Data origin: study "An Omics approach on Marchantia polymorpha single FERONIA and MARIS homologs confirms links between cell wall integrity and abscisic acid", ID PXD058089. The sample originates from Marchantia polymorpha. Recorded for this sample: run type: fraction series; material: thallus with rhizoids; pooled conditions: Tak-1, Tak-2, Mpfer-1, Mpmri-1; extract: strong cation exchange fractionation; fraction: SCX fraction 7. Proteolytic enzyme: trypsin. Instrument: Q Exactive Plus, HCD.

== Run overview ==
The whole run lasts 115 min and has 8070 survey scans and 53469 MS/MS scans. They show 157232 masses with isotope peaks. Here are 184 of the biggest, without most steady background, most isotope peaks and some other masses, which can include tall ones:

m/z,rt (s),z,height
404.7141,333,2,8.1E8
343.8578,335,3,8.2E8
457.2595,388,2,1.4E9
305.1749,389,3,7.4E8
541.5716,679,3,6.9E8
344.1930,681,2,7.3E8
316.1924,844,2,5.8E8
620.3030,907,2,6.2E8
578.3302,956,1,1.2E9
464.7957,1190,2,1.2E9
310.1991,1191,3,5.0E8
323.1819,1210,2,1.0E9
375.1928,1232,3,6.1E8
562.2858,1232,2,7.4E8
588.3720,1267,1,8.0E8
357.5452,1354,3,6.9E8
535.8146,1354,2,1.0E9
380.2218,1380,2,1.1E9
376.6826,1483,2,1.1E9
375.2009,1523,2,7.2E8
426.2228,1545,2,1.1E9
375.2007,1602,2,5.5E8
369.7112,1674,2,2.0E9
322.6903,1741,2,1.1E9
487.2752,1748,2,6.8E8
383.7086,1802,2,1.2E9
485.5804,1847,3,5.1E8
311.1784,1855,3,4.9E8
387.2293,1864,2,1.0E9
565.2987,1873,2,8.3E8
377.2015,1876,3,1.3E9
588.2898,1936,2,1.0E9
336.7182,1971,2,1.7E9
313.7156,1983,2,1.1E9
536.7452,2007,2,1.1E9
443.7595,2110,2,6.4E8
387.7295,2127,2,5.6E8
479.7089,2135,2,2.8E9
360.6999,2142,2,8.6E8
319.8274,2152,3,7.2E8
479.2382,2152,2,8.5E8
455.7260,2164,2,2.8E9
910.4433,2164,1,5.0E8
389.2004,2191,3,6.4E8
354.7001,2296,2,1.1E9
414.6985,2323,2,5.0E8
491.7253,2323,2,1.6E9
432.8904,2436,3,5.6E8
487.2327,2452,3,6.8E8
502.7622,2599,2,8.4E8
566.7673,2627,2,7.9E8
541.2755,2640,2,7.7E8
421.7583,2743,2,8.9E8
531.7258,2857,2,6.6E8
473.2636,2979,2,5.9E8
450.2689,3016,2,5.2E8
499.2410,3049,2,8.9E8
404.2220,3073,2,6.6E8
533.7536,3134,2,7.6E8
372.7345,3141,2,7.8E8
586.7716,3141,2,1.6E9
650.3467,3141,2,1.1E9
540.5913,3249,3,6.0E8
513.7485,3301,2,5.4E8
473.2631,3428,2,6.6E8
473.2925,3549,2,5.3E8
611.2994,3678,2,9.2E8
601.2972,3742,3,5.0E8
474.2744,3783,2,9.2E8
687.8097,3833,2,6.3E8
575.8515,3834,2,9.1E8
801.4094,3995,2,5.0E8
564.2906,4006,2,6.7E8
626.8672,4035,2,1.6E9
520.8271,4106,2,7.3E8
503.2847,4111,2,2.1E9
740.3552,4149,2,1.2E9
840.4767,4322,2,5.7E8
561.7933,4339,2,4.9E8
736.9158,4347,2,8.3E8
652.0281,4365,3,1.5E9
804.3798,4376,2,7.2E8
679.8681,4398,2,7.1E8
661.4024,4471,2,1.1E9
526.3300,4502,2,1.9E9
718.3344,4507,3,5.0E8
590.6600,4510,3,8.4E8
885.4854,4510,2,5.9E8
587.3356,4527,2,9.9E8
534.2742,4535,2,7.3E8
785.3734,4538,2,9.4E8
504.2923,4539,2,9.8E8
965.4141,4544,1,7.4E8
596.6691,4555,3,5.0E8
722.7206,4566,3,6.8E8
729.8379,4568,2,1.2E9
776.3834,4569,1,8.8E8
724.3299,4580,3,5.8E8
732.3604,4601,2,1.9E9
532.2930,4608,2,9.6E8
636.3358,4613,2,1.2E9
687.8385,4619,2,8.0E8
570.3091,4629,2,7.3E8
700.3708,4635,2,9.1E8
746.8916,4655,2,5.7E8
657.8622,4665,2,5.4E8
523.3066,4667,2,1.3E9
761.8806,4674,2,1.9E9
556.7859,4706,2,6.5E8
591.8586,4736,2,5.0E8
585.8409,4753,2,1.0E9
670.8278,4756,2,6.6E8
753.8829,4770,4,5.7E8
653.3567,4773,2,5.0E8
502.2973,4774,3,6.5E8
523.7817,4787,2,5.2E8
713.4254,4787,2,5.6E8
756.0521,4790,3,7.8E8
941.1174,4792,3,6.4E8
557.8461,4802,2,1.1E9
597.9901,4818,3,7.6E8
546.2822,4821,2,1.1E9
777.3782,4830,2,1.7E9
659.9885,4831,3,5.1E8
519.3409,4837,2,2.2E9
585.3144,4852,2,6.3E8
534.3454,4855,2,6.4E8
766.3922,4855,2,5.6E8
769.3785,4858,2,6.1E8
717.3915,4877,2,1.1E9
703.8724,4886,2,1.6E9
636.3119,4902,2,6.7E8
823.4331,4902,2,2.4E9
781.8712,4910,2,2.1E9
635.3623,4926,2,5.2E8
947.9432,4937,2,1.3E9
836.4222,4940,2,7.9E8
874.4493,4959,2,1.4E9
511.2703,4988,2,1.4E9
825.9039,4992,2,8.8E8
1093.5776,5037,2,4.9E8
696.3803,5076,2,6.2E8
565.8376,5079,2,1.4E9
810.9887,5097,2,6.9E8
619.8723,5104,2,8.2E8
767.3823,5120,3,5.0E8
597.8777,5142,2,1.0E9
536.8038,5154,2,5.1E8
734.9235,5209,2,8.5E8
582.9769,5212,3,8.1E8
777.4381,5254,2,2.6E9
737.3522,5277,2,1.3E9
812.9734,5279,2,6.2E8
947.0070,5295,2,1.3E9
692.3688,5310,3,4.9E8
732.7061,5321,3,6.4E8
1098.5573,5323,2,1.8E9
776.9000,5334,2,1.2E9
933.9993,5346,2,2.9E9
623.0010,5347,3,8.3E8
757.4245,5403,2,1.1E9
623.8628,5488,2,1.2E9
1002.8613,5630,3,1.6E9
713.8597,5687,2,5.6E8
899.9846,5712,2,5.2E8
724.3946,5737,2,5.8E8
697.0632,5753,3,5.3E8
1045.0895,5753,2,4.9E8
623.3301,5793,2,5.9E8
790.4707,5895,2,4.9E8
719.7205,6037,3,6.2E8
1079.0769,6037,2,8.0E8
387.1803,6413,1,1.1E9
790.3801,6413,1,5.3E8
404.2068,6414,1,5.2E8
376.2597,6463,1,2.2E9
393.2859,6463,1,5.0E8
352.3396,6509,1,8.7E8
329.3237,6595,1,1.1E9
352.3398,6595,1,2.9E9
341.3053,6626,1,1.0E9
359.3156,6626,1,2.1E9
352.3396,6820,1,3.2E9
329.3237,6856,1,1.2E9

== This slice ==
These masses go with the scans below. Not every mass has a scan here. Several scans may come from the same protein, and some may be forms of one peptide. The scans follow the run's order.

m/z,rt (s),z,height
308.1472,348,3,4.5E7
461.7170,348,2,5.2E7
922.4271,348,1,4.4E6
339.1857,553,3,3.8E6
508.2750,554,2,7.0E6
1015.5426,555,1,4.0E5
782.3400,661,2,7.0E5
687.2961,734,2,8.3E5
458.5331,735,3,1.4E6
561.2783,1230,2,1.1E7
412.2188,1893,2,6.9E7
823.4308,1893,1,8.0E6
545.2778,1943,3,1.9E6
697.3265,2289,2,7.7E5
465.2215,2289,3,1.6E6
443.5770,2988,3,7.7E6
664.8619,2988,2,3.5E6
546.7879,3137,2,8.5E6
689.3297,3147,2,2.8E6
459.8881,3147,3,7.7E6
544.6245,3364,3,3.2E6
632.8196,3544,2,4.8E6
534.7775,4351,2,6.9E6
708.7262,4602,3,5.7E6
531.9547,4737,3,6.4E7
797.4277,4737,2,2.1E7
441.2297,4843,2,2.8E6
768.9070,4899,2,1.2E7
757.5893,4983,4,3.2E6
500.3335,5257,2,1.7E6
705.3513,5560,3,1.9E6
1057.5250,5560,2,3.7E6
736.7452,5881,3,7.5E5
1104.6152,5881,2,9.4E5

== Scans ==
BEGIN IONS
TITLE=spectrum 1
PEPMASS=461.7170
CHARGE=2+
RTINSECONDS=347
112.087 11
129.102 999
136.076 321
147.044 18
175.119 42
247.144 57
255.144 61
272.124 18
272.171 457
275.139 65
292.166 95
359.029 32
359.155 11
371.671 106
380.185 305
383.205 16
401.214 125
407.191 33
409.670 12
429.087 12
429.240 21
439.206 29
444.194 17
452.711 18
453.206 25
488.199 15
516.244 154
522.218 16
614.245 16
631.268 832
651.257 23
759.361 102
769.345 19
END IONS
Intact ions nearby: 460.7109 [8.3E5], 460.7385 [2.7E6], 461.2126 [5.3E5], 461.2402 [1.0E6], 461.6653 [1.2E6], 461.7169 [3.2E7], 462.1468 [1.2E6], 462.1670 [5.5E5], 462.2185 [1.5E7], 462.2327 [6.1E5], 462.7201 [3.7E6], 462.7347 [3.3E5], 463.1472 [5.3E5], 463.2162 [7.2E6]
Ions assigned:
175.119 y1+ +R
272.171 y2+ +P
401.214 y3+ +E
516.244 y4+ +D
631.268 y5+ +D
759.361 y6+ +K
380.185 y6++
292.166 b2+ +YK
407.191 b3+ +D
522.218 b4+ +D
651.257 b5+ +E
255.144 y2-NH3+
383.205 y3-H2O+
614.245 y5-NH3+
371.671 y6-NH3++
275.139 b2-NH3+
452.711 prec-H2O++
453.206 prec-NH3++
359.155 internal KDD
488.199 internal KDDE
112.087 imm R-NH3
136.076 imm Y
Rank 1: YKDDEPR [99%]
Protein: Acetolactate synthase (Mp_7g01940, A0AAF6BV84)

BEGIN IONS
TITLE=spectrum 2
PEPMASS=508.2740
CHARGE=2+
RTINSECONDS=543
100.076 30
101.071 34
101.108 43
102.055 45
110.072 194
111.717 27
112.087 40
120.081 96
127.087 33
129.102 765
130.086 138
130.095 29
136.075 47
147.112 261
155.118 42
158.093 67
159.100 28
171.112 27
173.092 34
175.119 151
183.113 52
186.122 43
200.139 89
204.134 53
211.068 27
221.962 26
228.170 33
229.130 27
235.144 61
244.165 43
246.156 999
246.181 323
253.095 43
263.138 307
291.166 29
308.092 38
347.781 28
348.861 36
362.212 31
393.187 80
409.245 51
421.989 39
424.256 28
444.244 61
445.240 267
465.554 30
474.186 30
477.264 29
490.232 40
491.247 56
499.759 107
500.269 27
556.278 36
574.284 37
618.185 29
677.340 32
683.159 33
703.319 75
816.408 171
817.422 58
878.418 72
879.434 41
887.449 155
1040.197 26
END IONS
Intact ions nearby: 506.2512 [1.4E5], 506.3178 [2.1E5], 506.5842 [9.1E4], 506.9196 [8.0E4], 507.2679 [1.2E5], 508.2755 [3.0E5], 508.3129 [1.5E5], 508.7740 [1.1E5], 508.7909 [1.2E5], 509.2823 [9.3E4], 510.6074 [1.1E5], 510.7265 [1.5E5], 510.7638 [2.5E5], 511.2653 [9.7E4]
Ions assigned:
147.112 y1+ +K
204.134 y2+ +G
291.166 y3+ +S
445.240 y5+ +PG
574.284 y6+ +E
703.319 y7+ +E
816.408 y8+ +L
887.449 y9+ +A
200.139 b2+ +KA
129.102 y1-H2O+
130.086 y1-NH3+
186.122 y2-H2O+
556.278 y6-H2O+
183.113 b2-NH3+
424.256 b4-H2O+
101.108 a1+
499.759 prec-NH3++
102.055 imm E
Rank 1: KALEEPGSGK [99%]
Protein: 4-hydroxy-4-methyl-2-oxoglutarate aldolase (AXG93_3891s1120, A0A176WLT9)

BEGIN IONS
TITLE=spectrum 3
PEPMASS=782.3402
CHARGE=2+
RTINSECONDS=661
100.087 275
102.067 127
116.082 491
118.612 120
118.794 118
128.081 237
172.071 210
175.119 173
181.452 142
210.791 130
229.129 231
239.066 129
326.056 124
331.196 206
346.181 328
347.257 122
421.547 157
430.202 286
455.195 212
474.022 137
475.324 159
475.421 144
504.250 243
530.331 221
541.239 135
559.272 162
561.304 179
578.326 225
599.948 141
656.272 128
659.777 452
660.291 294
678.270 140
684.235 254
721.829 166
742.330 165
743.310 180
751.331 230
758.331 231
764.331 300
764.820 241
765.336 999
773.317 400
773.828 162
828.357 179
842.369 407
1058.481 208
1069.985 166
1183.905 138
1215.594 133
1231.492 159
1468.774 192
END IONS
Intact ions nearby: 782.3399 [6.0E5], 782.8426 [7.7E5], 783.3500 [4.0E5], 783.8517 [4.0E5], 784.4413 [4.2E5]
Ions assigned: -
Rank 1: no reliable match

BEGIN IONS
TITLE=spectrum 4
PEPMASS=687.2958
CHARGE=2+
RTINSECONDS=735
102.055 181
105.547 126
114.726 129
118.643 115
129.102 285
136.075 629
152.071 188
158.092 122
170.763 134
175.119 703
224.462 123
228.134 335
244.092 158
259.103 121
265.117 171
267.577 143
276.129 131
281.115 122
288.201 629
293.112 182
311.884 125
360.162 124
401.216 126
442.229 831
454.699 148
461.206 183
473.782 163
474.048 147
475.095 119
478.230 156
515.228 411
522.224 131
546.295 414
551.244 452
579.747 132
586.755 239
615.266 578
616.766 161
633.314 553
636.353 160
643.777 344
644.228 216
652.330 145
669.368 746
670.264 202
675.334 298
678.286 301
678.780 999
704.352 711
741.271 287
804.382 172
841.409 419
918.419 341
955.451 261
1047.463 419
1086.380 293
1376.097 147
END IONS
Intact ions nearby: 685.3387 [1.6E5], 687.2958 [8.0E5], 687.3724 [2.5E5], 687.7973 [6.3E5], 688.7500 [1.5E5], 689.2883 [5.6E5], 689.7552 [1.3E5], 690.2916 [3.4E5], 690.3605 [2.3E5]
Ions assigned:
175.119 y1+ +R
288.201 y2+ +L
633.314 y5+ +SEE
704.352 y6+ +A
841.409 y7+ +H
955.451 y8+ +N
478.230 y8++
586.755 y10++ +GC[Carbamidomethyl]
615.266 y11++ +G
643.777 y12++ +G
259.103 b4+
741.271 b8+
1086.380 b11+ +SEE
158.092 y1-NH3+
678.286 prec-H2O++
678.780 prec-NH3++
102.055 imm E
Rank 1: SGGGC[Carbamidomethyl]NHASEELR [99%]
Protein: Acetolactate synthase (Mp_7g01940, A0AAF6BV84)

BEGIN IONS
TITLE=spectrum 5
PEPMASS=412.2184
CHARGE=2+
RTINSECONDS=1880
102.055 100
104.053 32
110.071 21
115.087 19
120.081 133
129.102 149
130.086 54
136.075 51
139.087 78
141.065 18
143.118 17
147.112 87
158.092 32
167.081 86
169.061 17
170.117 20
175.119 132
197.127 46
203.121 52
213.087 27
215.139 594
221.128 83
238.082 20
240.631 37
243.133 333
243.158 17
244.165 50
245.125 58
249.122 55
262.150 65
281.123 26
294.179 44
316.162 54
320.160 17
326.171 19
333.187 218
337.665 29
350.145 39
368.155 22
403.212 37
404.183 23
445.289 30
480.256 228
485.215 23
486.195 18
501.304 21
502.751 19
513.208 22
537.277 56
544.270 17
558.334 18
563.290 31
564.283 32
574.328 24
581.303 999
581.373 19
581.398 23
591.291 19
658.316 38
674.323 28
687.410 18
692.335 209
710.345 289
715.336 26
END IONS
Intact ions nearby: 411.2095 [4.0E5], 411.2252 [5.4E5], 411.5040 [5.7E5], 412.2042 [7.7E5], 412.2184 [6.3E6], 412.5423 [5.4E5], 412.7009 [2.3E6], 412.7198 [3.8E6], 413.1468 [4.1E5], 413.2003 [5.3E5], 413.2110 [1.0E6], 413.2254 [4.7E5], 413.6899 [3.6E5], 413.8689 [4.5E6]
Ions assigned:
175.119 y1+ +R
262.150 y2+ +S
333.187 y3+ +A
480.256 y4+ +F
240.631 y4++
581.303 y5+ +T
710.345 y6+ +E
243.133 b2+ +LE
158.092 y1-NH3+
245.125 y2-NH3+
316.162 y3-NH3+
563.290 y5-H2O+
692.335 y6-H2O+
326.171 b3-H2O+
544.270 b5-H2O+
215.139 a2+
403.212 prec-H2O++
221.128 internal TF-CO
249.122 internal TF
320.160 internal TFA
102.055 imm E
120.081 imm F
Rank 1: LETFASR [99%]
Protein: Acetolactate synthase (Mp_7g01940, A0AAF6BV84)

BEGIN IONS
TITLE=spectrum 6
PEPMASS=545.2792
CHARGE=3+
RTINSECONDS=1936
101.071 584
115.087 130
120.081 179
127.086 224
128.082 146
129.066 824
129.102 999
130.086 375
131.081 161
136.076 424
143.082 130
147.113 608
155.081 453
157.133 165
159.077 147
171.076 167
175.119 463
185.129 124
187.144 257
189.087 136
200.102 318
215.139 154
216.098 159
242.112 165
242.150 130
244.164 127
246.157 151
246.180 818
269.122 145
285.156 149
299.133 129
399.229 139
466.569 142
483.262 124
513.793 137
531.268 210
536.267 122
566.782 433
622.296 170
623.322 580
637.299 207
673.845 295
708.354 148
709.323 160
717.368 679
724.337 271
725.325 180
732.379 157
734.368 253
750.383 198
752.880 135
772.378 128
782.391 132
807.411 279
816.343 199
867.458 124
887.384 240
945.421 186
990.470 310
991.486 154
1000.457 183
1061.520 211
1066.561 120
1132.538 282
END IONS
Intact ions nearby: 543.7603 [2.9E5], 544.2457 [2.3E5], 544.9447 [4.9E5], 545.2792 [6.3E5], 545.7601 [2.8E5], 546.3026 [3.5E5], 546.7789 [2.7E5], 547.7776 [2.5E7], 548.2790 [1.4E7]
Ions assigned:
147.113 y1+ +K
246.180 y2+ +V
990.470 y8+
1061.520 y9+ +A
531.268 y9++
1132.538 y10+ +A
566.782 y10++
623.322 y11++ +L
673.845 y12++ +T
717.368 y13++ +S
752.880 y14++ +A
129.066 b2+ +AG
200.102 b3+ +A
129.102 y1-H2O+
130.086 y1-NH3+
708.354 y13-H2O++
772.378 y15-H2O++
269.122 b4-H2O+
483.262 b6-H2O+
101.071 a2+
115.087 internal AA-CO
131.081 internal AS-CO
143.082 internal AA
157.133 internal LA-CO
159.077 internal AS
171.076 internal ST-H2O
185.129 internal LA
187.144 internal TL-CO
189.087 internal ST
215.139 internal TL
216.098 internal GAS
Rank 1: AGASTLAASEERQDVK picked at isotope +1 [99%]
Protein: Plastid lipid-associated protein/fibrillin conserved domain-containing protein (Mp_1g23400, A0AAF6ATG1)

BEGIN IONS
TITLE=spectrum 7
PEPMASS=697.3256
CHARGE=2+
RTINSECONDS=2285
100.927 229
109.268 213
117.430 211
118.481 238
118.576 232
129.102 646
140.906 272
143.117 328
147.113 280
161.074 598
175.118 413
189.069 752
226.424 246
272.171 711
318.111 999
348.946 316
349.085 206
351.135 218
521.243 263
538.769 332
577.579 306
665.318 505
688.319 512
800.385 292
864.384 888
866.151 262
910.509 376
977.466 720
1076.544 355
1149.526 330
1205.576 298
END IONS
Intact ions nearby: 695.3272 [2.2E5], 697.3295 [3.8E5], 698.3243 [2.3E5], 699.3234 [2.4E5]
Ions assigned:
175.118 y1+ +R
272.171 y2+ +P
864.384 y7+
977.466 y8+ +L
1076.544 y9+ +V
538.769 y9++
1205.576 y10+ +E
189.069 b2+ +GM
318.111 b3+ +E
800.385 y7-CH4SO+
161.074 a2+
688.319 prec-H2O++
Rank 1: GMEVLDSDM[Oxidation]KPR [99%]
Protein: Tubulin--tyrosine ligase-like protein 12 SET-like domain-containing protein (Mp_1g03070, A0AAF6AKY6)

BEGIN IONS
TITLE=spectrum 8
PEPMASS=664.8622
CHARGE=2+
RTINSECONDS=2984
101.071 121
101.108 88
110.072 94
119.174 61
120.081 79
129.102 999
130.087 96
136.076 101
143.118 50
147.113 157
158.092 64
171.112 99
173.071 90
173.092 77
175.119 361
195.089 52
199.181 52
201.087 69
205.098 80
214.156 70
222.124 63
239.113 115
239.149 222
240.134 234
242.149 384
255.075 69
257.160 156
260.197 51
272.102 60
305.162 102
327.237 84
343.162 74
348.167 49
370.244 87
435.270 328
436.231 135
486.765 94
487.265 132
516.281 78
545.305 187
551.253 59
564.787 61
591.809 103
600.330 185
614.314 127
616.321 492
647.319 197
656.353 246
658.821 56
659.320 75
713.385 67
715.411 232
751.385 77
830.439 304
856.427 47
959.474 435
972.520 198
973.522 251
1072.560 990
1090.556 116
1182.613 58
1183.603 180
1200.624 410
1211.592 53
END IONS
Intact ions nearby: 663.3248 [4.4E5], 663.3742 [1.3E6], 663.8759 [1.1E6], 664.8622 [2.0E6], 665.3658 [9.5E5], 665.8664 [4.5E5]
Ions assigned:
175.119 y1+ +R
545.305 y5+
715.411 y7+ +VA
830.439 y8+ +D
959.474 y9+ +E
1072.560 y10+ +L
1200.624 y11+ +Q
257.160 b2+ +KQ
370.244 b3+ +L
614.314 b5+ +ED
713.385 b6+ +V
158.092 y1-NH3+
1182.613 y11-H2O+
1183.603 y11-NH3+
591.809 y11-H2O++
239.149 b2-H2O+
240.134 b2-NH3+
101.108 a1+
656.353 prec-NH3++
143.118 internal VA-CO
171.112 internal VA
173.092 internal AE-CO
201.087 internal AE
214.156 internal QL-CO
242.149 internal QL
343.162 internal DVAG
101.071 imm Q
Rank 1: KQLEDVAGLAER [99%]
Protein: Tubulin--tyrosine ligase-like protein 12 SET-like domain-containing protein (Mp_1g03070, A0AAF6AKY6)

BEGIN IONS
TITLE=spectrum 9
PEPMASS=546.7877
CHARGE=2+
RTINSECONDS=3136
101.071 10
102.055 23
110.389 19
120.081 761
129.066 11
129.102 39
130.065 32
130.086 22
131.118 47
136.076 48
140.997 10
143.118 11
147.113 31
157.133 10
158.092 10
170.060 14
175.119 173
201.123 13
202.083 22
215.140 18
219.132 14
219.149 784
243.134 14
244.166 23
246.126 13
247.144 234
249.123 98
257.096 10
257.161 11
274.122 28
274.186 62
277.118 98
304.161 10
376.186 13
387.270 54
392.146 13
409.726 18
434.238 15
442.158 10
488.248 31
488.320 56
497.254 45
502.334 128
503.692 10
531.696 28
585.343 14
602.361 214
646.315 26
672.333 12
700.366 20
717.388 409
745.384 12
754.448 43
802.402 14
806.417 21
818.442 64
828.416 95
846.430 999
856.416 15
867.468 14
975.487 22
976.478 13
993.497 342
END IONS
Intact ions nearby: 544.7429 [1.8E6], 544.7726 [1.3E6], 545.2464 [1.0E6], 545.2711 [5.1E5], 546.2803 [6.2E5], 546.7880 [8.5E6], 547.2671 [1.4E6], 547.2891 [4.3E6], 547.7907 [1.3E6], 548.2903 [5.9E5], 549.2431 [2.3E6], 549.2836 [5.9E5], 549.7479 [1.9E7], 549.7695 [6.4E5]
Ions assigned:
175.119 y1+ +R
274.186 y2+ +V
387.270 y3+ +L
488.320 y4+ +T
602.361 y5+ +N
717.388 y6+ +D
846.430 y7+ +E
993.497 y8+ +F
497.254 y8++
247.144 b2+ +VF
376.186 b3+ +E
158.092 y1-NH3+
257.161 y2-NH3+
700.366 y6-NH3+
828.416 y7-H2O+
975.487 y8-H2O+
976.478 y8-NH3+
488.248 y8-H2O++
219.149 a2+
215.140 internal TL
249.123 internal FE-CO
277.118 internal FE
392.146 internal FED
102.055 imm E
120.081 imm F
Rank 1: VFEDNTLVR [99%]
Protein: 4-hydroxy-4-methyl-2-oxoglutarate aldolase (AXG93_3891s1120, A0A176WLT9)

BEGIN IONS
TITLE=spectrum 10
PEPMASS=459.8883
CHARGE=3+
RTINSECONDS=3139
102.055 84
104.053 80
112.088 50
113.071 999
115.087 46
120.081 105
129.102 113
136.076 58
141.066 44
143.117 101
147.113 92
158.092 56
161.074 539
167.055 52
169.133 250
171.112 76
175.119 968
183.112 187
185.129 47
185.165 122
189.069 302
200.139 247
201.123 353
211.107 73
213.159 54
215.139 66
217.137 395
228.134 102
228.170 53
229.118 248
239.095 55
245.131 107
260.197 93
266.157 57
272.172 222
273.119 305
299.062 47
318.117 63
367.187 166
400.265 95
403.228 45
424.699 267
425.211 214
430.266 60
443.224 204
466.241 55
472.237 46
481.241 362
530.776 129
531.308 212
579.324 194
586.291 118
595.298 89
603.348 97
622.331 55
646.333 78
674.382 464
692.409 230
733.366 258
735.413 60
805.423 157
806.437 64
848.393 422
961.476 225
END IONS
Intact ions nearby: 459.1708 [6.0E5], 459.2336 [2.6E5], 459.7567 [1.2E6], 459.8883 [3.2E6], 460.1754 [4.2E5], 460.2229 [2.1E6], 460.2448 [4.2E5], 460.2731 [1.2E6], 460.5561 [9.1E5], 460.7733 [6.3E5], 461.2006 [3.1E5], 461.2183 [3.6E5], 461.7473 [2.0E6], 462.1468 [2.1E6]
Against scan 7, the neutral mass is about 15.99 Da lighter. Shared peaks include scan 7's b2+, y1+ and y2+. Moved by the same mass, divided by the ion's charge: that scan's y7+ to 848.393, y8+ to 961.476, y9++ to 530.776.
Ions assigned:
175.119 y1+ +R
272.172 y2+ +P
400.265 y3+ +K
531.308 y4+ +M
266.157 y4++
646.333 y5+ +D
733.366 y6+ +S
367.187 y6++
848.393 y7+ +D
424.699 y7++
961.476 y8+ +L
481.241 y8++
530.776 y9++ +V
595.298 y10++ +E
189.069 b2+ +GM
158.092 y1-NH3+
472.237 y8-H2O++
586.291 y10-H2O++
161.074 a2+
185.165 internal VL-CO
201.123 internal EV-CO
211.107 internal EV-H2O
213.159 internal VL
229.118 internal EV
102.055 imm E
104.053 imm M
112.088 imm R-NH3
Rank 1: GMEVLDSDMKPR [99%]
Protein: Tubulin--tyrosine ligase-like protein 12 SET-like domain-containing protein (Mp_1g03070, A0AAF6AKY6)

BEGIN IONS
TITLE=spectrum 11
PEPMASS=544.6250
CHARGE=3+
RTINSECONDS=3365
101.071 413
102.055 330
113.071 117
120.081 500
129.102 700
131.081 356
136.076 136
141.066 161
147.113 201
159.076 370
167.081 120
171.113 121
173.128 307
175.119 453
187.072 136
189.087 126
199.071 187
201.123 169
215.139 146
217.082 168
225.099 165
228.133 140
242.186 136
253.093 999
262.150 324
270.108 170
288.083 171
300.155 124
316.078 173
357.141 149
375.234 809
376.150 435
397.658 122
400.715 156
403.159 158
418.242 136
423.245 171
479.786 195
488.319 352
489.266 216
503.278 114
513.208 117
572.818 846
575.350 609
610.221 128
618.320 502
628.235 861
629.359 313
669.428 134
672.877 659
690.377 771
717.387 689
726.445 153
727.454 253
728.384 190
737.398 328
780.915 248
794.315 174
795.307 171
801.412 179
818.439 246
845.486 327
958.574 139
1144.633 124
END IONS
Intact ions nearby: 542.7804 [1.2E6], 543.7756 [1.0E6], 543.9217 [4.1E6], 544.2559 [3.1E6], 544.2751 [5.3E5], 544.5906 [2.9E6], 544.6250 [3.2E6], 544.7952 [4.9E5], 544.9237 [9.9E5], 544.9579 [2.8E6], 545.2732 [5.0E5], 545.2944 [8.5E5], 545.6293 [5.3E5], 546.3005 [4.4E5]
Ions assigned:
175.119 y1+ +R
418.242 y4+ +AAT
618.320 y6+ +EA
717.387 y7+ +V
845.486 y8+ +K
423.245 y8++
958.574 y9+ +L
479.786 y9++
1144.633 y11+ +GE
572.818 y11++
629.359 y12++ +I
672.877 y13++ +S
737.398 y14++ +E
780.915 y15++ +S
159.076 b2+ +AS
141.066 b2-H2O+
270.108 b3-H2O+
357.141 b4-H2O+
131.081 a2+
300.155 internal IGE
102.055 imm E
Rank 1: ASESIGELKVEAAATR [99%]
Protein: Plastid lipid-associated protein/fibrillin conserved domain-containing protein (Mp_1g23400, A0AAF6ATG1)
Probably mixed in: DHPYDPSQDSILSR [z=3] - b2+ 253.093, y2+ 262.150, y3+ 375.234, y4+ 488.319, b4+ 513.208, y5+ 575.350, b5+ 628.235, y6+ 690.377, y7+ 818.439

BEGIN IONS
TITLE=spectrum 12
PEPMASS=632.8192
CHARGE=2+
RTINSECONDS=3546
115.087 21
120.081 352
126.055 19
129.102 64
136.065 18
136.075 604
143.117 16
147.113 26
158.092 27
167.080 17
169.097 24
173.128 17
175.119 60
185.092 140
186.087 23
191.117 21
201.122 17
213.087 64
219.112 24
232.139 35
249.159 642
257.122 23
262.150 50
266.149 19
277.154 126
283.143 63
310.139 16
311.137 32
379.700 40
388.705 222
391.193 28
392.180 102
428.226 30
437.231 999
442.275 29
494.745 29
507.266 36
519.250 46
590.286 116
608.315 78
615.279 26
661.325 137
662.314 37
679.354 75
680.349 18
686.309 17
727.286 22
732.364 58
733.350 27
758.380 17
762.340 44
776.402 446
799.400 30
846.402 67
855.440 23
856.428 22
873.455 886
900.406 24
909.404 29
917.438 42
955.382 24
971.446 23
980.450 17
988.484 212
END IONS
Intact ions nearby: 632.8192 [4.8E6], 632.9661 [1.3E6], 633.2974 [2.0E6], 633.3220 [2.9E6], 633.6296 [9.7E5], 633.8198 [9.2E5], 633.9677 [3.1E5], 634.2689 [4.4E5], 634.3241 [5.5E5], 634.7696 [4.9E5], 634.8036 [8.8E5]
Ions assigned:
175.119 y1+ +R
232.139 y2+ +G
507.266 y4+ +FQ
608.315 y5+ +T
679.354 y6+ +A
776.402 y7+ +P
388.705 y7++
873.455 y8+ +P
437.231 y8++
988.484 y9+ +D
494.745 y9++
277.154 b2+ +YI
392.180 b3+ +D
158.092 y1-NH3+
379.700 y7-H2O++
855.440 y8-H2O+
856.428 y8-NH3+
428.226 y8-H2O++
249.159 a2+
169.097 internal PA
185.092 internal DP-CO
186.087 internal QG
213.087 internal DP
266.149 internal PPA
310.139 internal DPP
120.081 imm F
136.075 imm Y
Rank 1: YIDPPATFQGR [99%]
Protein: Tubulin--tyrosine ligase-like protein 12 SET-like domain-containing protein (Mp_1g03070, A0AAF6AKY6)
Probably mixed in: GNKDEAFFAANAAAQESR [z=3] - y2+ 262.150, y3+ 391.193, y4+ 519.250, y5+ 590.286, y6+ 661.325, y7+ 732.364, b7+ 762.340, y8+ 846.402, b8+ 909.404, y9+ 917.438, b9+ 980.450

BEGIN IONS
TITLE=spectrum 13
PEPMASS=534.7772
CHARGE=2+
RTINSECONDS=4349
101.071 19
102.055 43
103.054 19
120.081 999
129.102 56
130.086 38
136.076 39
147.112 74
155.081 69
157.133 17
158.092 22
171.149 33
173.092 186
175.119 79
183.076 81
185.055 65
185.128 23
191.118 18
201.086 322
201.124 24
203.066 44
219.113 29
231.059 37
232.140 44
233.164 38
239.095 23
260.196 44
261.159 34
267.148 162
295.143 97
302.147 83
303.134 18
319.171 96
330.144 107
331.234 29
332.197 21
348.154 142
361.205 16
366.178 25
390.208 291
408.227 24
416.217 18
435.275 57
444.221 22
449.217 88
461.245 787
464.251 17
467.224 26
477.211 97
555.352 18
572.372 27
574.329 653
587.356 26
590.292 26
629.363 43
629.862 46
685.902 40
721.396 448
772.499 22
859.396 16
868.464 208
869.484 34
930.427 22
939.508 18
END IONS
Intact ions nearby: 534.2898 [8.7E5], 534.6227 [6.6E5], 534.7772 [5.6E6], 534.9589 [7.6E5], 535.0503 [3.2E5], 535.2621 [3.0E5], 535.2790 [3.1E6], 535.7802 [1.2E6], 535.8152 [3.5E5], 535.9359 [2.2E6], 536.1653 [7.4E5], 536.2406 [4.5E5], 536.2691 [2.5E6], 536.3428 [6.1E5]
Ions assigned:
175.119 y1+ +R
232.140 y2+ +G
319.171 y3+ +S
390.208 y4+ +A
461.245 y5+ +A
574.329 y6+ +L
721.396 y7+ +F
361.205 y7++
868.464 y8+ +F
939.508 y9+ +A
201.086 b2+ +EA
348.154 b3+ +F
158.092 y1-NH3+
302.147 y3-NH3+
444.221 y5-NH3+
183.076 b2-H2O+
330.144 b3-H2O+
477.211 b4-H2O+
590.292 b5-H2O+
102.055 a1+
173.092 a2+
157.133 internal LA-CO
185.128 internal LA
191.118 internal AF-CO
219.113 internal AF
233.164 internal FL-CO
261.159 internal FL
267.148 internal FF-CO
295.143 internal FF
332.197 internal FLA
366.178 internal AFF
408.227 internal FFL
120.081 imm F
Rank 1: EAFFLAASGR [99%]
Protein: Acetolactate synthase (Mp_7g01940, A0AAF6BV84)

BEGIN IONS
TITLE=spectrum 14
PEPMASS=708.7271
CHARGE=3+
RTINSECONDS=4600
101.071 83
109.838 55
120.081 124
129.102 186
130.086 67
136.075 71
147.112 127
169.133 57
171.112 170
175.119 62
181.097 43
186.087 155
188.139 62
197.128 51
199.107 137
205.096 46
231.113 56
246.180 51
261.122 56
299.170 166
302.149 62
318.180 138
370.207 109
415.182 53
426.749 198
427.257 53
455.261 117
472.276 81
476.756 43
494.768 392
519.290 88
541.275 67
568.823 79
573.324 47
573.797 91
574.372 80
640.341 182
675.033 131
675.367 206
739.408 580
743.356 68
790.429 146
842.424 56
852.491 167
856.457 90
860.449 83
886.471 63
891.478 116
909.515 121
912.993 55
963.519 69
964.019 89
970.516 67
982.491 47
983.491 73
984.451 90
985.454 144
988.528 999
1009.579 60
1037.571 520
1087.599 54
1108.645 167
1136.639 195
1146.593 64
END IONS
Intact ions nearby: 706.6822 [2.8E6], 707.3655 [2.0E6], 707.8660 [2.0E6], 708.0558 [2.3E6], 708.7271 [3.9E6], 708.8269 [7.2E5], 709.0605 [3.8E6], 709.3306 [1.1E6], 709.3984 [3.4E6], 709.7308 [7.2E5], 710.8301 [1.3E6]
Ions assigned:
147.112 y1+ +K
246.180 y2+ +V
790.429 y8+
891.478 y9+ +T
988.528 y10+ +P
494.768 y10++
1087.599 y11+ +V
541.275 b5+
640.341 b6+ +V
739.408 b7+ +V
370.207 b7++
852.491 b8+ +L
426.749 b8++
909.515 b9+ +G
455.261 b9++
1037.571 b10+ +Q
519.290 b10++
1136.639 b11+ +V
568.823 b11++
129.102 y1-H2O+
130.086 y1-NH3+
970.516 y10-H2O+
1009.579 a10+
1108.645 a11+
169.133 internal VP-CO
171.112 internal LG
181.097 internal PT-H2O
186.087 internal GQ
197.128 internal VP
199.107 internal PT
299.170 internal LGQ
415.182 internal PTTD
427.257 internal DVVL
101.071 imm Q
Rank 1: ARPTDVVLGQVPTTDGSALVK [99%]
Protein: Ribosomal RNA-processing protein 43 (Mp_5g15800, A0AAF6BIS4)

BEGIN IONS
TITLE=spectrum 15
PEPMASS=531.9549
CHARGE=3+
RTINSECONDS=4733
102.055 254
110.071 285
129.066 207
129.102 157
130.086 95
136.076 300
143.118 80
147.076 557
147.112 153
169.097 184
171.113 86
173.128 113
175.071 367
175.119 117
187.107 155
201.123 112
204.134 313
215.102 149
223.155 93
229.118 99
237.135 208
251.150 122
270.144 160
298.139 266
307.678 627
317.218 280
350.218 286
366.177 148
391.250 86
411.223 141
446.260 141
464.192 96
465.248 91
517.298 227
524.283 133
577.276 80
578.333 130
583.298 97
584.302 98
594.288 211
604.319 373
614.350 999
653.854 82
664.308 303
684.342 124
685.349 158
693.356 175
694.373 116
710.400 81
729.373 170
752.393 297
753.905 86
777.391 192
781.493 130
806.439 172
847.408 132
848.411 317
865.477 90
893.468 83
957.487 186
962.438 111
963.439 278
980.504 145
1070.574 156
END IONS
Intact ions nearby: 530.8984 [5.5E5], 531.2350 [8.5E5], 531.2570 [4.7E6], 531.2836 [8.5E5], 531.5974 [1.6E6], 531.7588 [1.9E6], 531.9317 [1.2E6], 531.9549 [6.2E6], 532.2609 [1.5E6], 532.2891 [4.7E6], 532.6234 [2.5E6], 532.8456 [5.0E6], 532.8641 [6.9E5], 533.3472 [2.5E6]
Ions assigned:
147.112 y1+ +K
204.134 y2+ +G
317.218 y3+ +I
446.260 y4+ +E
517.298 y5+ +A
614.350 y6+ +P
307.678 y6++
729.373 y7+ +D
957.487 y9+ +DI
1070.574 y10+ +I
604.319 y11++ +H
653.854 y12++ +V
710.400 y13++ +I
753.905 y14++ +S
175.071 b2+ +SS
524.283 b5+ +IVH
752.393 b7+ +ID
865.477 b8+ +I
980.504 b9+ +D
129.102 y1-H2O+
130.086 y1-NH3+
187.107 y2-NH3+
270.144 b3-H2O+
147.076 a2+
143.118 internal IG-CO
169.097 internal PA
171.113 internal IG
173.128 internal SI-CO
201.123 internal SI
223.155 internal HI-CO
229.118 internal ID
237.135 internal VH
251.150 internal HI
298.139 internal PAE
350.218 internal IVH
366.177 internal HID
411.223 internal PAEI
465.248 internal VHID
102.055 imm E
110.071 imm H
Rank 1: SSIVHIDIDPAEIGK [99%]
Protein: Acetolactate synthase (Mp_7g01940, A0AAF6BV84)

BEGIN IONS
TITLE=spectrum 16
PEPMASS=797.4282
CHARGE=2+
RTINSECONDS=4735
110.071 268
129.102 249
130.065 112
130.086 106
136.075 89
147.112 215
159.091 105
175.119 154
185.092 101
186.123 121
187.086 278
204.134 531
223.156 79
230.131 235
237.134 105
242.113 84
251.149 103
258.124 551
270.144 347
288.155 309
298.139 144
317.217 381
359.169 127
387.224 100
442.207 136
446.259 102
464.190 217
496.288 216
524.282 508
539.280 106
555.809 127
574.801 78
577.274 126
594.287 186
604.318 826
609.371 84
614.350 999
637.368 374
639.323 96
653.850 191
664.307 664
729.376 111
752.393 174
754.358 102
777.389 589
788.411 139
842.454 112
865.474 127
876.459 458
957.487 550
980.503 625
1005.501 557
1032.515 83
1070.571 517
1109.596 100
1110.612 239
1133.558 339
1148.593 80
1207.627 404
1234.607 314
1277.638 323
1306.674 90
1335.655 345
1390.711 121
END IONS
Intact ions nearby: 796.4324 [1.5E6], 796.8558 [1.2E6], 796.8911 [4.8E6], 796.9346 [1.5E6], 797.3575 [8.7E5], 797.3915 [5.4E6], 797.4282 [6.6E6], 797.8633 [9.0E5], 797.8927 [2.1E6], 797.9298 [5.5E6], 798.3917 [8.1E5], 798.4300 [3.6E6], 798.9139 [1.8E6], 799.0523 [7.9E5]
Same neutral mass as scan 15, at another charge and at about the same time. Recurring here: that scan's y3+, y4+, y6+, y7+, y9+, y10+, y11++ and y12++.
Ions assigned:
147.112 y1+ +K
204.134 y2+ +G
317.217 y3+ +I
446.259 y4+ +E
614.350 y6+ +PA
729.376 y7+ +D
842.454 y8+ +I
957.487 y9+ +D
1070.571 y10+ +I
1207.627 y11+ +H
604.318 y11++
653.850 y12++ +V
288.155 b3+ +SSI
387.224 b4+ +V
524.282 b5+ +H
637.368 b6+ +I
752.393 b7+ +D
865.474 b8+ +I
980.503 b9+ +D
539.280 b10++ +P
1148.593 b11+ +A
574.801 b11++
1277.638 b12+ +E
639.323 b12++
1390.711 b13+ +I
129.102 y1-H2O+
130.086 y1-NH3+
186.123 y2-H2O+
270.144 b3-H2O+
496.288 a5+
609.371 a6+
223.156 internal HI-CO
237.134 internal VH
251.149 internal HI
298.139 internal PAE
110.071 imm H
Rank 1: SSIVHIDIDPAEIGK [99%]
Protein: Acetolactate synthase (Mp_7g01940, A0AAF6BV84)
Probably mixed in: AWTTQEVISLC[Carbamidomethyl]ER [z=2] - y1+ 175.119, b2+ 258.124, b3+ 359.169, y3+ 464.190, y4+ 577.274, y5+ 664.307, y6+ 777.389, y7+ 876.459, y8+ 1005.501, y9+ 1133.558, y10+ 1234.607, y11+ 1335.655

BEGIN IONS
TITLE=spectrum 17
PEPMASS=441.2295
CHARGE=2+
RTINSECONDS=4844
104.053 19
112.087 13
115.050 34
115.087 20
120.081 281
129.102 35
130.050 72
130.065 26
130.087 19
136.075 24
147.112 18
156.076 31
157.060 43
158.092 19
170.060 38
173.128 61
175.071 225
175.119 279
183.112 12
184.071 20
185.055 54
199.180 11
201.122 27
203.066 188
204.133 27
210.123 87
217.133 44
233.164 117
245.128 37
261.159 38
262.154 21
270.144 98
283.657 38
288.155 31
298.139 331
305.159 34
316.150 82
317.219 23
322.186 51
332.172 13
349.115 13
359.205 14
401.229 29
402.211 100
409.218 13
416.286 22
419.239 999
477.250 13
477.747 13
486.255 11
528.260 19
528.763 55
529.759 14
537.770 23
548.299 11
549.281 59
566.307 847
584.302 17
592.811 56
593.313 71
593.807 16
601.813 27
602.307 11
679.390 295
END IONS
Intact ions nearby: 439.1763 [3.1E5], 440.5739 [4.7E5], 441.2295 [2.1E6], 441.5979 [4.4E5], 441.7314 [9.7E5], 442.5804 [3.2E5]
Ions assigned:
175.119 y1+ +R
322.186 y2+ +F
419.239 y3+ +P
566.307 y4+ +F
283.657 y4++
679.390 y5+ +L
203.066 b2+ +DS
316.150 b3+ +L
158.092 y1-NH3+
305.159 y2-NH3+
401.229 y3-H2O+
402.211 y3-NH3+
548.299 y4-H2O+
549.281 y4-NH3+
185.055 b2-H2O+
298.139 b3-H2O+
175.071 a2+
288.155 a3+
173.128 internal SL-CO
183.112 internal SL-H2O
201.122 internal SL
217.133 internal FP-CO
233.164 internal LF-CO
245.128 internal FP
261.159 internal LF
112.087 imm R-NH3
120.081 imm F
Rank 1: DSLFPFR [99%]
Protein: Protein YIP (AXG93_620s1060, A0A176VQR9)

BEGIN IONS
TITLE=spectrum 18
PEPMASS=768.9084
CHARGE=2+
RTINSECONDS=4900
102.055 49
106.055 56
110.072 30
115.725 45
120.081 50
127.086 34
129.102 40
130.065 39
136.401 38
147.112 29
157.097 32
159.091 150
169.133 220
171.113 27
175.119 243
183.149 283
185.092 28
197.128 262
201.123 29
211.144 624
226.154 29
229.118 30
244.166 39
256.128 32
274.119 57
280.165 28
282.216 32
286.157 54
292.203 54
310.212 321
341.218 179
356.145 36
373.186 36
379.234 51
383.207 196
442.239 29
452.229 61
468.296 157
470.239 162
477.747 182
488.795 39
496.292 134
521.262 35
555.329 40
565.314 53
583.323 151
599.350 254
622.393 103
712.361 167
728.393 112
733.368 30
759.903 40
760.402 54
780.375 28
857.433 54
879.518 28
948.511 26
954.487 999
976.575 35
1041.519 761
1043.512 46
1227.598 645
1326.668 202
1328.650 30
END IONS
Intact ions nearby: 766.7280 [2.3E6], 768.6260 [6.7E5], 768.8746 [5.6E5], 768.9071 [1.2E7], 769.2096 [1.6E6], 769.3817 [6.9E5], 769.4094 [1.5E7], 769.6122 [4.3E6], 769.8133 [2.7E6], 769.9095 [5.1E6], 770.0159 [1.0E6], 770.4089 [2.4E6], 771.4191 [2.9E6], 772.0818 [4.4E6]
Ions assigned:
175.119 y1+ +R
599.350 y5+
728.393 y6+ +E
857.433 y7+ +E
954.487 y8+ +P
477.747 y8++
1041.519 y9+ +S
521.262 y9++
1227.598 y10+ +W
1326.668 y11+ +V
712.361 y12++ +P
211.144 b2+ +LP
310.212 b3+ +V
496.292 b4+ +W
583.323 b5+ +S
292.203 b3-H2O+
565.314 b5-H2O+
183.149 a2+
282.216 a3+
468.296 a4+
555.329 a5+
759.903 prec-H2O++
157.097 internal SP-CO
169.133 internal PV-CO
185.092 internal SP
197.128 internal PV
274.119 internal WS
286.157 internal VW
356.145 internal PEE
373.186 internal VWS
383.207 internal PVW
470.239 internal PVWS
102.055 imm E
159.091 imm W
760.402 prec-H2O++ isotope
Rank 1: LPVWSPEEPIVDR [99%]
Protein: Tubulin--tyrosine ligase-like protein 12 SET-like domain-containing protein (Mp_1g03070, A0AAF6AKY6)

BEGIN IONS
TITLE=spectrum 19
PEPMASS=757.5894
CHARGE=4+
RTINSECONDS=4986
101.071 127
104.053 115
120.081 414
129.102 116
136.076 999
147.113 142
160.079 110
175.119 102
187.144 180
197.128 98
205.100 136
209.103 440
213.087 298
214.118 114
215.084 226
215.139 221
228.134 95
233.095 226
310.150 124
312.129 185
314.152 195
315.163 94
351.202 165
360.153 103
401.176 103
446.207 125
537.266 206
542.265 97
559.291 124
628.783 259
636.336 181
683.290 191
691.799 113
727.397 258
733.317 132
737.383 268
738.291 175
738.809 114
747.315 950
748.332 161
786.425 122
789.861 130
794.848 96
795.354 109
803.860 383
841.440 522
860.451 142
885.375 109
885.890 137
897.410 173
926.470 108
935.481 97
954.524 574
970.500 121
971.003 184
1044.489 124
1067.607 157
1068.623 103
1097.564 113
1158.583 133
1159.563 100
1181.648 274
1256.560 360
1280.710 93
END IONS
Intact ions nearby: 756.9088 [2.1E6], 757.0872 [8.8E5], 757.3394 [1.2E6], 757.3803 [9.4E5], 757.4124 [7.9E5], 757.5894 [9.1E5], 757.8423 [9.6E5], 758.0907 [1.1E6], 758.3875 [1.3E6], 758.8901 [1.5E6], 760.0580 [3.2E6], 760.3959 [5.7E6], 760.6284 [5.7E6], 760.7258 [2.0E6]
Ions assigned:
147.113 y1+ +K
351.202 y3+ +GF
537.266 y5+ +AD
636.336 y6+ +V
737.383 y7+ +T
897.410 y8+ +C[Carbamidomethyl]
1044.489 y9+ +F
1256.560 y11+ +PD
628.783 y11++
209.103 b2+ +AH
310.150 b3+ +T
683.290 b12++
747.315 b13++ +Q
803.860 b14++ +I
129.102 y1-H2O+
738.809 b13-NH3++
794.848 b14-H2O++
213.087 internal DP
360.153 internal PDF
101.071 imm Q
120.081 imm F
136.076 imm Y
795.354 b14-H2O++ isotope
Rank 1: AHTYLGDPDHEEQIYPDFC[Carbamidomethyl]TVADGFK picked at isotope +2 [99%]
Protein: Acetolactate synthase (Mp_7g01940, A0AAF6BV84)

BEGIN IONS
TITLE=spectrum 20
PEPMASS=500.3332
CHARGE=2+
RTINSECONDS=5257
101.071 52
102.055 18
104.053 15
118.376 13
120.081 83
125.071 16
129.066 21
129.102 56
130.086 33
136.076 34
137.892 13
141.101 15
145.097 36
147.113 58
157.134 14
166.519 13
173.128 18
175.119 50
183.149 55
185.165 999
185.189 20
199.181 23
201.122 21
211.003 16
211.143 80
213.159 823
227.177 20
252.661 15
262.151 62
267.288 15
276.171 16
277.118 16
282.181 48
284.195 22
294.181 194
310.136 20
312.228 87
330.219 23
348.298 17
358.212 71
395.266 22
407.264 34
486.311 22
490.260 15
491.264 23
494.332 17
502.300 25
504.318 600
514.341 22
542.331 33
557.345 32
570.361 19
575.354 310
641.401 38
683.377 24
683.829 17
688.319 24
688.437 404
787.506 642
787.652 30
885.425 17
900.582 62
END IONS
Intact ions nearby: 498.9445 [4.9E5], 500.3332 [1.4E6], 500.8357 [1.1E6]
Ions assigned:
147.113 y1+ +K
294.181 y2+ +F
407.264 y3+ +L
504.318 y4+ +P
252.661 y4++
575.354 y5+ +A
688.437 y6+ +L
787.506 y7+ +V
900.582 y8+ +L
213.159 b2+ +VL
312.228 b3+ +V
129.102 y1-H2O+
130.086 y1-NH3+
276.171 y2-H2O+
185.165 a2+
183.149 internal PL-CO
211.143 internal PL
282.181 internal LAP
284.195 internal VLA
358.212 internal PLF
395.266 internal LAPL
120.081 imm F
Rank 1: VLVLAPLFK [99%]
Protein: 4-hydroxy-4-methyl-2-oxoglutarate aldolase (AXG93_3891s1120, A0A176WLT9)

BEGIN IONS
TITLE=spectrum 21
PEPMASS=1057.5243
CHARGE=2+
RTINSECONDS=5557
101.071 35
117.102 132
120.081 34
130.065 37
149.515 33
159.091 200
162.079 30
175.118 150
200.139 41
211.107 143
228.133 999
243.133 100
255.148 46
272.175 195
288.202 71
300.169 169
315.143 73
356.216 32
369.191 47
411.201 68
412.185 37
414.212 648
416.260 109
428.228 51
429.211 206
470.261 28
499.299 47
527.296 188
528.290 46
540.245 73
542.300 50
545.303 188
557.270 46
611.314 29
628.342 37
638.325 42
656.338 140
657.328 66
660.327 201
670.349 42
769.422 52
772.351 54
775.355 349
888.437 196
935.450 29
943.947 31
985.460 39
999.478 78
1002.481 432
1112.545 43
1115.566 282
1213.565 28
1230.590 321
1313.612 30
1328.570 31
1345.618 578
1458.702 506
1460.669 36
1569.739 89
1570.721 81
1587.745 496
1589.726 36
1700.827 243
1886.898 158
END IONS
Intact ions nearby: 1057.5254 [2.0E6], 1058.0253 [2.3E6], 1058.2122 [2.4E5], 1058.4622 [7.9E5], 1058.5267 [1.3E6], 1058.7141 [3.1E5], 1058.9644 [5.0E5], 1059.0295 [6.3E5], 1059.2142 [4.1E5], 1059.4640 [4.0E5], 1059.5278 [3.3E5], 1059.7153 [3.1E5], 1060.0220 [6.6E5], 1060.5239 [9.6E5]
Ions assigned:
175.118 y1+ +R
288.202 y2+ +L
416.260 y3+ +Q
545.303 y4+ +E
660.327 y5+ +D
775.355 y6+ +D
888.437 y7+ +I
1002.481 y8+ +N
1115.566 y9+ +L
1230.590 y10+ +D
1345.618 y11+ +D
1458.702 y12+ +L
1587.745 y13+ +E
1700.827 y14+ +L
1886.898 y15+ +W
228.133 b2+ +VQ
414.212 b3+ +W
527.296 b4+ +L
656.338 b5+ +E
769.422 b6+ +L
999.478 b8+ +DD
1569.739 b13+
985.460 y8-NH3+
1213.565 y10-NH3+
1570.721 y13-NH3+
935.450 y15-NH3++
211.107 b2-NH3+
638.325 b5-H2O+
200.139 a2+
499.299 a4+
628.342 a5+
243.133 internal LE
272.175 internal WL-CO
300.169 internal WL
315.143 internal QW
356.216 internal LEL
411.201 internal WLE-H2O
428.228 internal QWL
429.211 internal WLE
557.270 internal QWLE
101.071 imm Q
159.091 imm W
Rank 1: VQWLELDDLNIDDEQLR [99%]
Protein: Tubulin--tyrosine ligase-like protein 12 SET-like domain-containing protein (Mp_1g03070, A0AAF6AKY6)

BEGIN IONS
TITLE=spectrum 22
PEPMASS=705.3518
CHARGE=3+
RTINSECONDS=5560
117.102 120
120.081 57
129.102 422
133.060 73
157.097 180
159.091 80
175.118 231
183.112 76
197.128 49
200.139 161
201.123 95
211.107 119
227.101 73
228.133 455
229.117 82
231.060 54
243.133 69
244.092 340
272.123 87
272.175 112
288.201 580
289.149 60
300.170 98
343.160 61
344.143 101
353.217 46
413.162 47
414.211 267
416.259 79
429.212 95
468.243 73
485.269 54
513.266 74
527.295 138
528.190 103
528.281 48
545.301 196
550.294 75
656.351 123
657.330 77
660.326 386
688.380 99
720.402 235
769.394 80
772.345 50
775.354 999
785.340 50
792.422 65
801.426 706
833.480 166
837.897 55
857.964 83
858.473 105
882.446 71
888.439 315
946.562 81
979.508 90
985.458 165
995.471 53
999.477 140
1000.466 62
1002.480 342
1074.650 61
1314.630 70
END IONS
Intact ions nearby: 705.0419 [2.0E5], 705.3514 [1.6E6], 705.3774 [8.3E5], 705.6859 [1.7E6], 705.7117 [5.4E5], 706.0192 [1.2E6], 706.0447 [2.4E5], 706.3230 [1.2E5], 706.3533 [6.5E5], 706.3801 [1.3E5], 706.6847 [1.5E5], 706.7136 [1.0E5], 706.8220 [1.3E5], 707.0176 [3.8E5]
Same neutral mass as scan 21, at another charge and at about the same time. The peaks in common include scan 21's y1+, y2+, y3+, y4+, y5+, y6+, y7+ and y8+.
Ions assigned:
175.118 y1+ +R
288.201 y2+ +L
416.259 y3+ +Q
545.301 y4+ +E
660.326 y5+ +D
775.354 y6+ +D
888.439 y7+ +I
1002.480 y8+ +N
228.133 b2+ +VQ
414.211 b3+ +W
527.295 b4+ +L
999.477 b8+
985.458 y8-NH3+
211.107 b2-NH3+
200.139 a2+
201.123 internal LD-CO
229.117 internal LD
231.060 internal DD
243.133 internal LE
272.175 internal WL-CO
300.170 internal WL
343.160 internal DLN
344.143 internal LDD
429.212 internal WLE
159.091 imm W
Rank 1: VQWLELDDLNIDDEQLR [99%]
Protein: Tubulin--tyrosine ligase-like protein 12 SET-like domain-containing protein (Mp_1g03070, A0AAF6AKY6)
Probably mixed in: GVDQLPEGEDKLLGIFDLR [z=3] - b2+ 157.097, b3+ 272.123, b5+ 513.266, y4+ 550.294, y6+ 720.402, y7+ 833.480, y8+ 946.562

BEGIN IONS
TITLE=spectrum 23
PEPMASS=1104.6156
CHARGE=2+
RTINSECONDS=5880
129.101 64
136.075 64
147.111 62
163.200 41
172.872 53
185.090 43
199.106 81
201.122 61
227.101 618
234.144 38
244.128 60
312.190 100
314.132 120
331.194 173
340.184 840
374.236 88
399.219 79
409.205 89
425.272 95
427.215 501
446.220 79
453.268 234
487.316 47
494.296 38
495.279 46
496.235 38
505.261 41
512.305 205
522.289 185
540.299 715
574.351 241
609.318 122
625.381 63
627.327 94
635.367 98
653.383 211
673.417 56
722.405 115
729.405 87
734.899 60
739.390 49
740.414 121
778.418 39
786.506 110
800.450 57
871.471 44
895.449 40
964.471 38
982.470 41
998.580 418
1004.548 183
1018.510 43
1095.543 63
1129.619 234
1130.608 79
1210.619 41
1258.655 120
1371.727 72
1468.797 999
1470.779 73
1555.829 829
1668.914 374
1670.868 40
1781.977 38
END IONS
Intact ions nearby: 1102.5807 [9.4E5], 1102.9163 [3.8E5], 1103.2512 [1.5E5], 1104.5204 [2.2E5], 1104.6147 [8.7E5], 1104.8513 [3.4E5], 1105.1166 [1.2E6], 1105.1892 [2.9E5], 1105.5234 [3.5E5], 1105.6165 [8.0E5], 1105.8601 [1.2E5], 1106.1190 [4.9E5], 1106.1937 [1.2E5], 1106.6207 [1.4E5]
Ions assigned:
147.111 y1+ +K
374.236 y3+ +NI
487.316 y4+ +L
574.351 y5+ +S
673.417 y6+ +V
786.506 y7+ +L
998.580 y9+ +PD
1129.619 y10+ +M
1258.655 y11+ +E
1468.797 y13+ +PL
734.899 y13++
1555.829 y14+ +S
778.418 y14++
1668.914 y15+ +I
1004.548 y18++ +PEI
201.122 b2+ +LS
427.215 b4+ +PE
540.299 b5+ +I
653.383 b6+ +I
740.414 b7+ +S
1210.619 b11+
129.101 y1-H2O+
409.205 b4-H2O+
522.289 b5-H2O+
635.367 b6-H2O+
722.405 b7-H2O+
399.219 a4+
512.305 a5+
185.090 internal SP
199.106 internal PE-CO
227.101 internal PE
314.132 internal SPE
340.184 internal PEI
453.268 internal PEII
Rank 1: LSPEIISPLEMPDLVSLNIK [99%]
Protein: Tubulin--tyrosine ligase-like protein 12 SET-like domain-containing protein (Mp_1g03070, A0AAF6AKY6)

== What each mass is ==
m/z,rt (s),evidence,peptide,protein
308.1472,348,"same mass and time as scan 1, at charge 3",YKDDEPR,Acetolactate synthase (A0AAF6BV84)
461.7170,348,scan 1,YKDDEPR,Acetolactate synthase (A0AAF6BV84)
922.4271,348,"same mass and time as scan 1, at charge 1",YKDDEPR,Acetolactate synthase (A0AAF6BV84)
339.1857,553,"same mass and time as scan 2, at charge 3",KALEEPGSGK,4-hydroxy-4-methyl-2-oxoglutarate aldolase (A0A176WLT9)
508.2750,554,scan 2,KALEEPGSGK,4-hydroxy-4-methyl-2-oxoglutarate aldolase (A0A176WLT9)
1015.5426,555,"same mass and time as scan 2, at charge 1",KALEEPGSGK,4-hydroxy-4-methyl-2-oxoglutarate aldolase (A0A176WLT9)
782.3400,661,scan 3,unknown,-
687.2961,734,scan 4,SGGGC[Carbamidomethyl]NHASEELR,Acetolactate synthase (A0AAF6BV84)
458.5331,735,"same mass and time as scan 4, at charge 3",SGGGC[Carbamidomethyl]NHASEELR,Acetolactate synthase (A0AAF6BV84)
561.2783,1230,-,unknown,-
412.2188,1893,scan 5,LETFASR,Acetolactate synthase (A0AAF6BV84)
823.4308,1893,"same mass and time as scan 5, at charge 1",LETFASR,Acetolactate synthase (A0AAF6BV84)
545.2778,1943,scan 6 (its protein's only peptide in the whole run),AGASTLAASEERQDVK picked at isotope +1,Plastid lipid-associated protein/fibrillin conserved domain-containing protein (A0AAF6ATG1) (rests on one peptide)
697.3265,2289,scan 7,GMEVLDSDM[Oxidation]KPR,Tubulin--tyrosine ligase-like protein 12 SET-like domain-containing protein (A0AAF6AKY6)
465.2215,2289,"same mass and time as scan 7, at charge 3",GMEVLDSDM[Oxidation]KPR,Tubulin--tyrosine ligase-like protein 12 SET-like domain-containing protein (A0AAF6AKY6)
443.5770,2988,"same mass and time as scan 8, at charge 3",KQLEDVAGLAER,Tubulin--tyrosine ligase-like protein 12 SET-like domain-containing protein (A0AAF6AKY6)
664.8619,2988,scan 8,KQLEDVAGLAER,Tubulin--tyrosine ligase-like protein 12 SET-like domain-containing protein (A0AAF6AKY6)
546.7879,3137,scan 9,VFEDNTLVR,4-hydroxy-4-methyl-2-oxoglutarate aldolase (A0A176WLT9)
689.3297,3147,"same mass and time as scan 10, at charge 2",GMEVLDSDMKPR,Tubulin--tyrosine ligase-like protein 12 SET-like domain-containing protein (A0AAF6AKY6)
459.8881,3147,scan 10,GMEVLDSDMKPR,Tubulin--tyrosine ligase-like protein 12 SET-like domain-containing protein (A0AAF6AKY6)
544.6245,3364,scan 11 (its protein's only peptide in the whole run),ASESIGELKVEAAATR,Plastid lipid-associated protein/fibrillin conserved domain-containing protein (A0AAF6ATG1) (rests on one peptide)
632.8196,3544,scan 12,YIDPPATFQGR,Tubulin--tyrosine ligase-like protein 12 SET-like domain-containing protein (A0AAF6AKY6)
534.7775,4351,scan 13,EAFFLAASGR,Acetolactate synthase (A0AAF6BV84)
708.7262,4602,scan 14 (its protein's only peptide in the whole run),ARPTDVVLGQVPTTDGSALVK,Ribosomal RNA-processing protein 43 (A0AAF6BIS4) (rests on one peptide)
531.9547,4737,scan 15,SSIVHIDIDPAEIGK,Acetolactate synthase (A0AAF6BV84)
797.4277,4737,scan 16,SSIVHIDIDPAEIGK,Acetolactate synthase (A0AAF6BV84)
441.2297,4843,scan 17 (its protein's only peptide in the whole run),DSLFPFR,Protein YIP (A0A176VQR9) (rests on one peptide)
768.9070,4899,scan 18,LPVWSPEEPIVDR,Tubulin--tyrosine ligase-like protein 12 SET-like domain-containing protein (A0AAF6AKY6)
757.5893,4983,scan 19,AHTYLGDPDHEEQIYPDFC[Carbamidomethyl]TVADGFK picked at isotope +2,Acetolactate synthase (A0AAF6BV84)
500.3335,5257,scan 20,VLVLAPLFK,4-hydroxy-4-methyl-2-oxoglutarate aldolase (A0A176WLT9)
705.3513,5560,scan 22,VQWLELDDLNIDDEQLR,Tubulin--tyrosine ligase-like protein 12 SET-like domain-containing protein (A0AAF6AKY6)
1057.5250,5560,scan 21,VQWLELDDLNIDDEQLR,Tubulin--tyrosine ligase-like protein 12 SET-like domain-containing protein (A0AAF6AKY6)
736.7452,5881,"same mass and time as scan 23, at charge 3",LSPEIISPLEMPDLVSLNIK,Tubulin--tyrosine ligase-like protein 12 SET-like domain-containing protein (A0AAF6AKY6)
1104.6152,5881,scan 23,LSPEIISPLEMPDLVSLNIK,Tubulin--tyrosine ligase-like protein 12 SET-like domain-containing protein (A0AAF6AKY6)

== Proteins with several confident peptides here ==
- Scans 1, 4, 5, 13, 15, 16 and 19: 6 peptides of Acetolactate synthase (Mp_7g01940, A0AAF6BV84). These scans cover residues 101-107, 247-256, 316-328, 392-413 and 592-617 of its 678 residues.
- Scans 2, 9 and 20: 3 peptides of 4-hydroxy-4-methyl-2-oxoglutarate aldolase (AXG93_3891s1120, A0A176WLT9). These scans cover residues 1332-1340 and 1357-1375 of its 1483 residues.
- Scans 6 and 11: 2 peptides of Plastid lipid-associated protein/fibrillin conserved domain-containing protein (Mp_1g23400, A0AAF6ATG1). These scans cover residues 184-199 and 357-372 of its 421 residues.
- Scans 7, 8, 10, 12, 18, 21, 22 and 23: 6 peptides of Tubulin--tyrosine ligase-like protein 12 SET-like domain-containing protein (Mp_1g03070, A0AAF6AKY6). These scans cover residues 84-95, 143-159, 279-298, 359-383 and 675-685 of its 860 residues.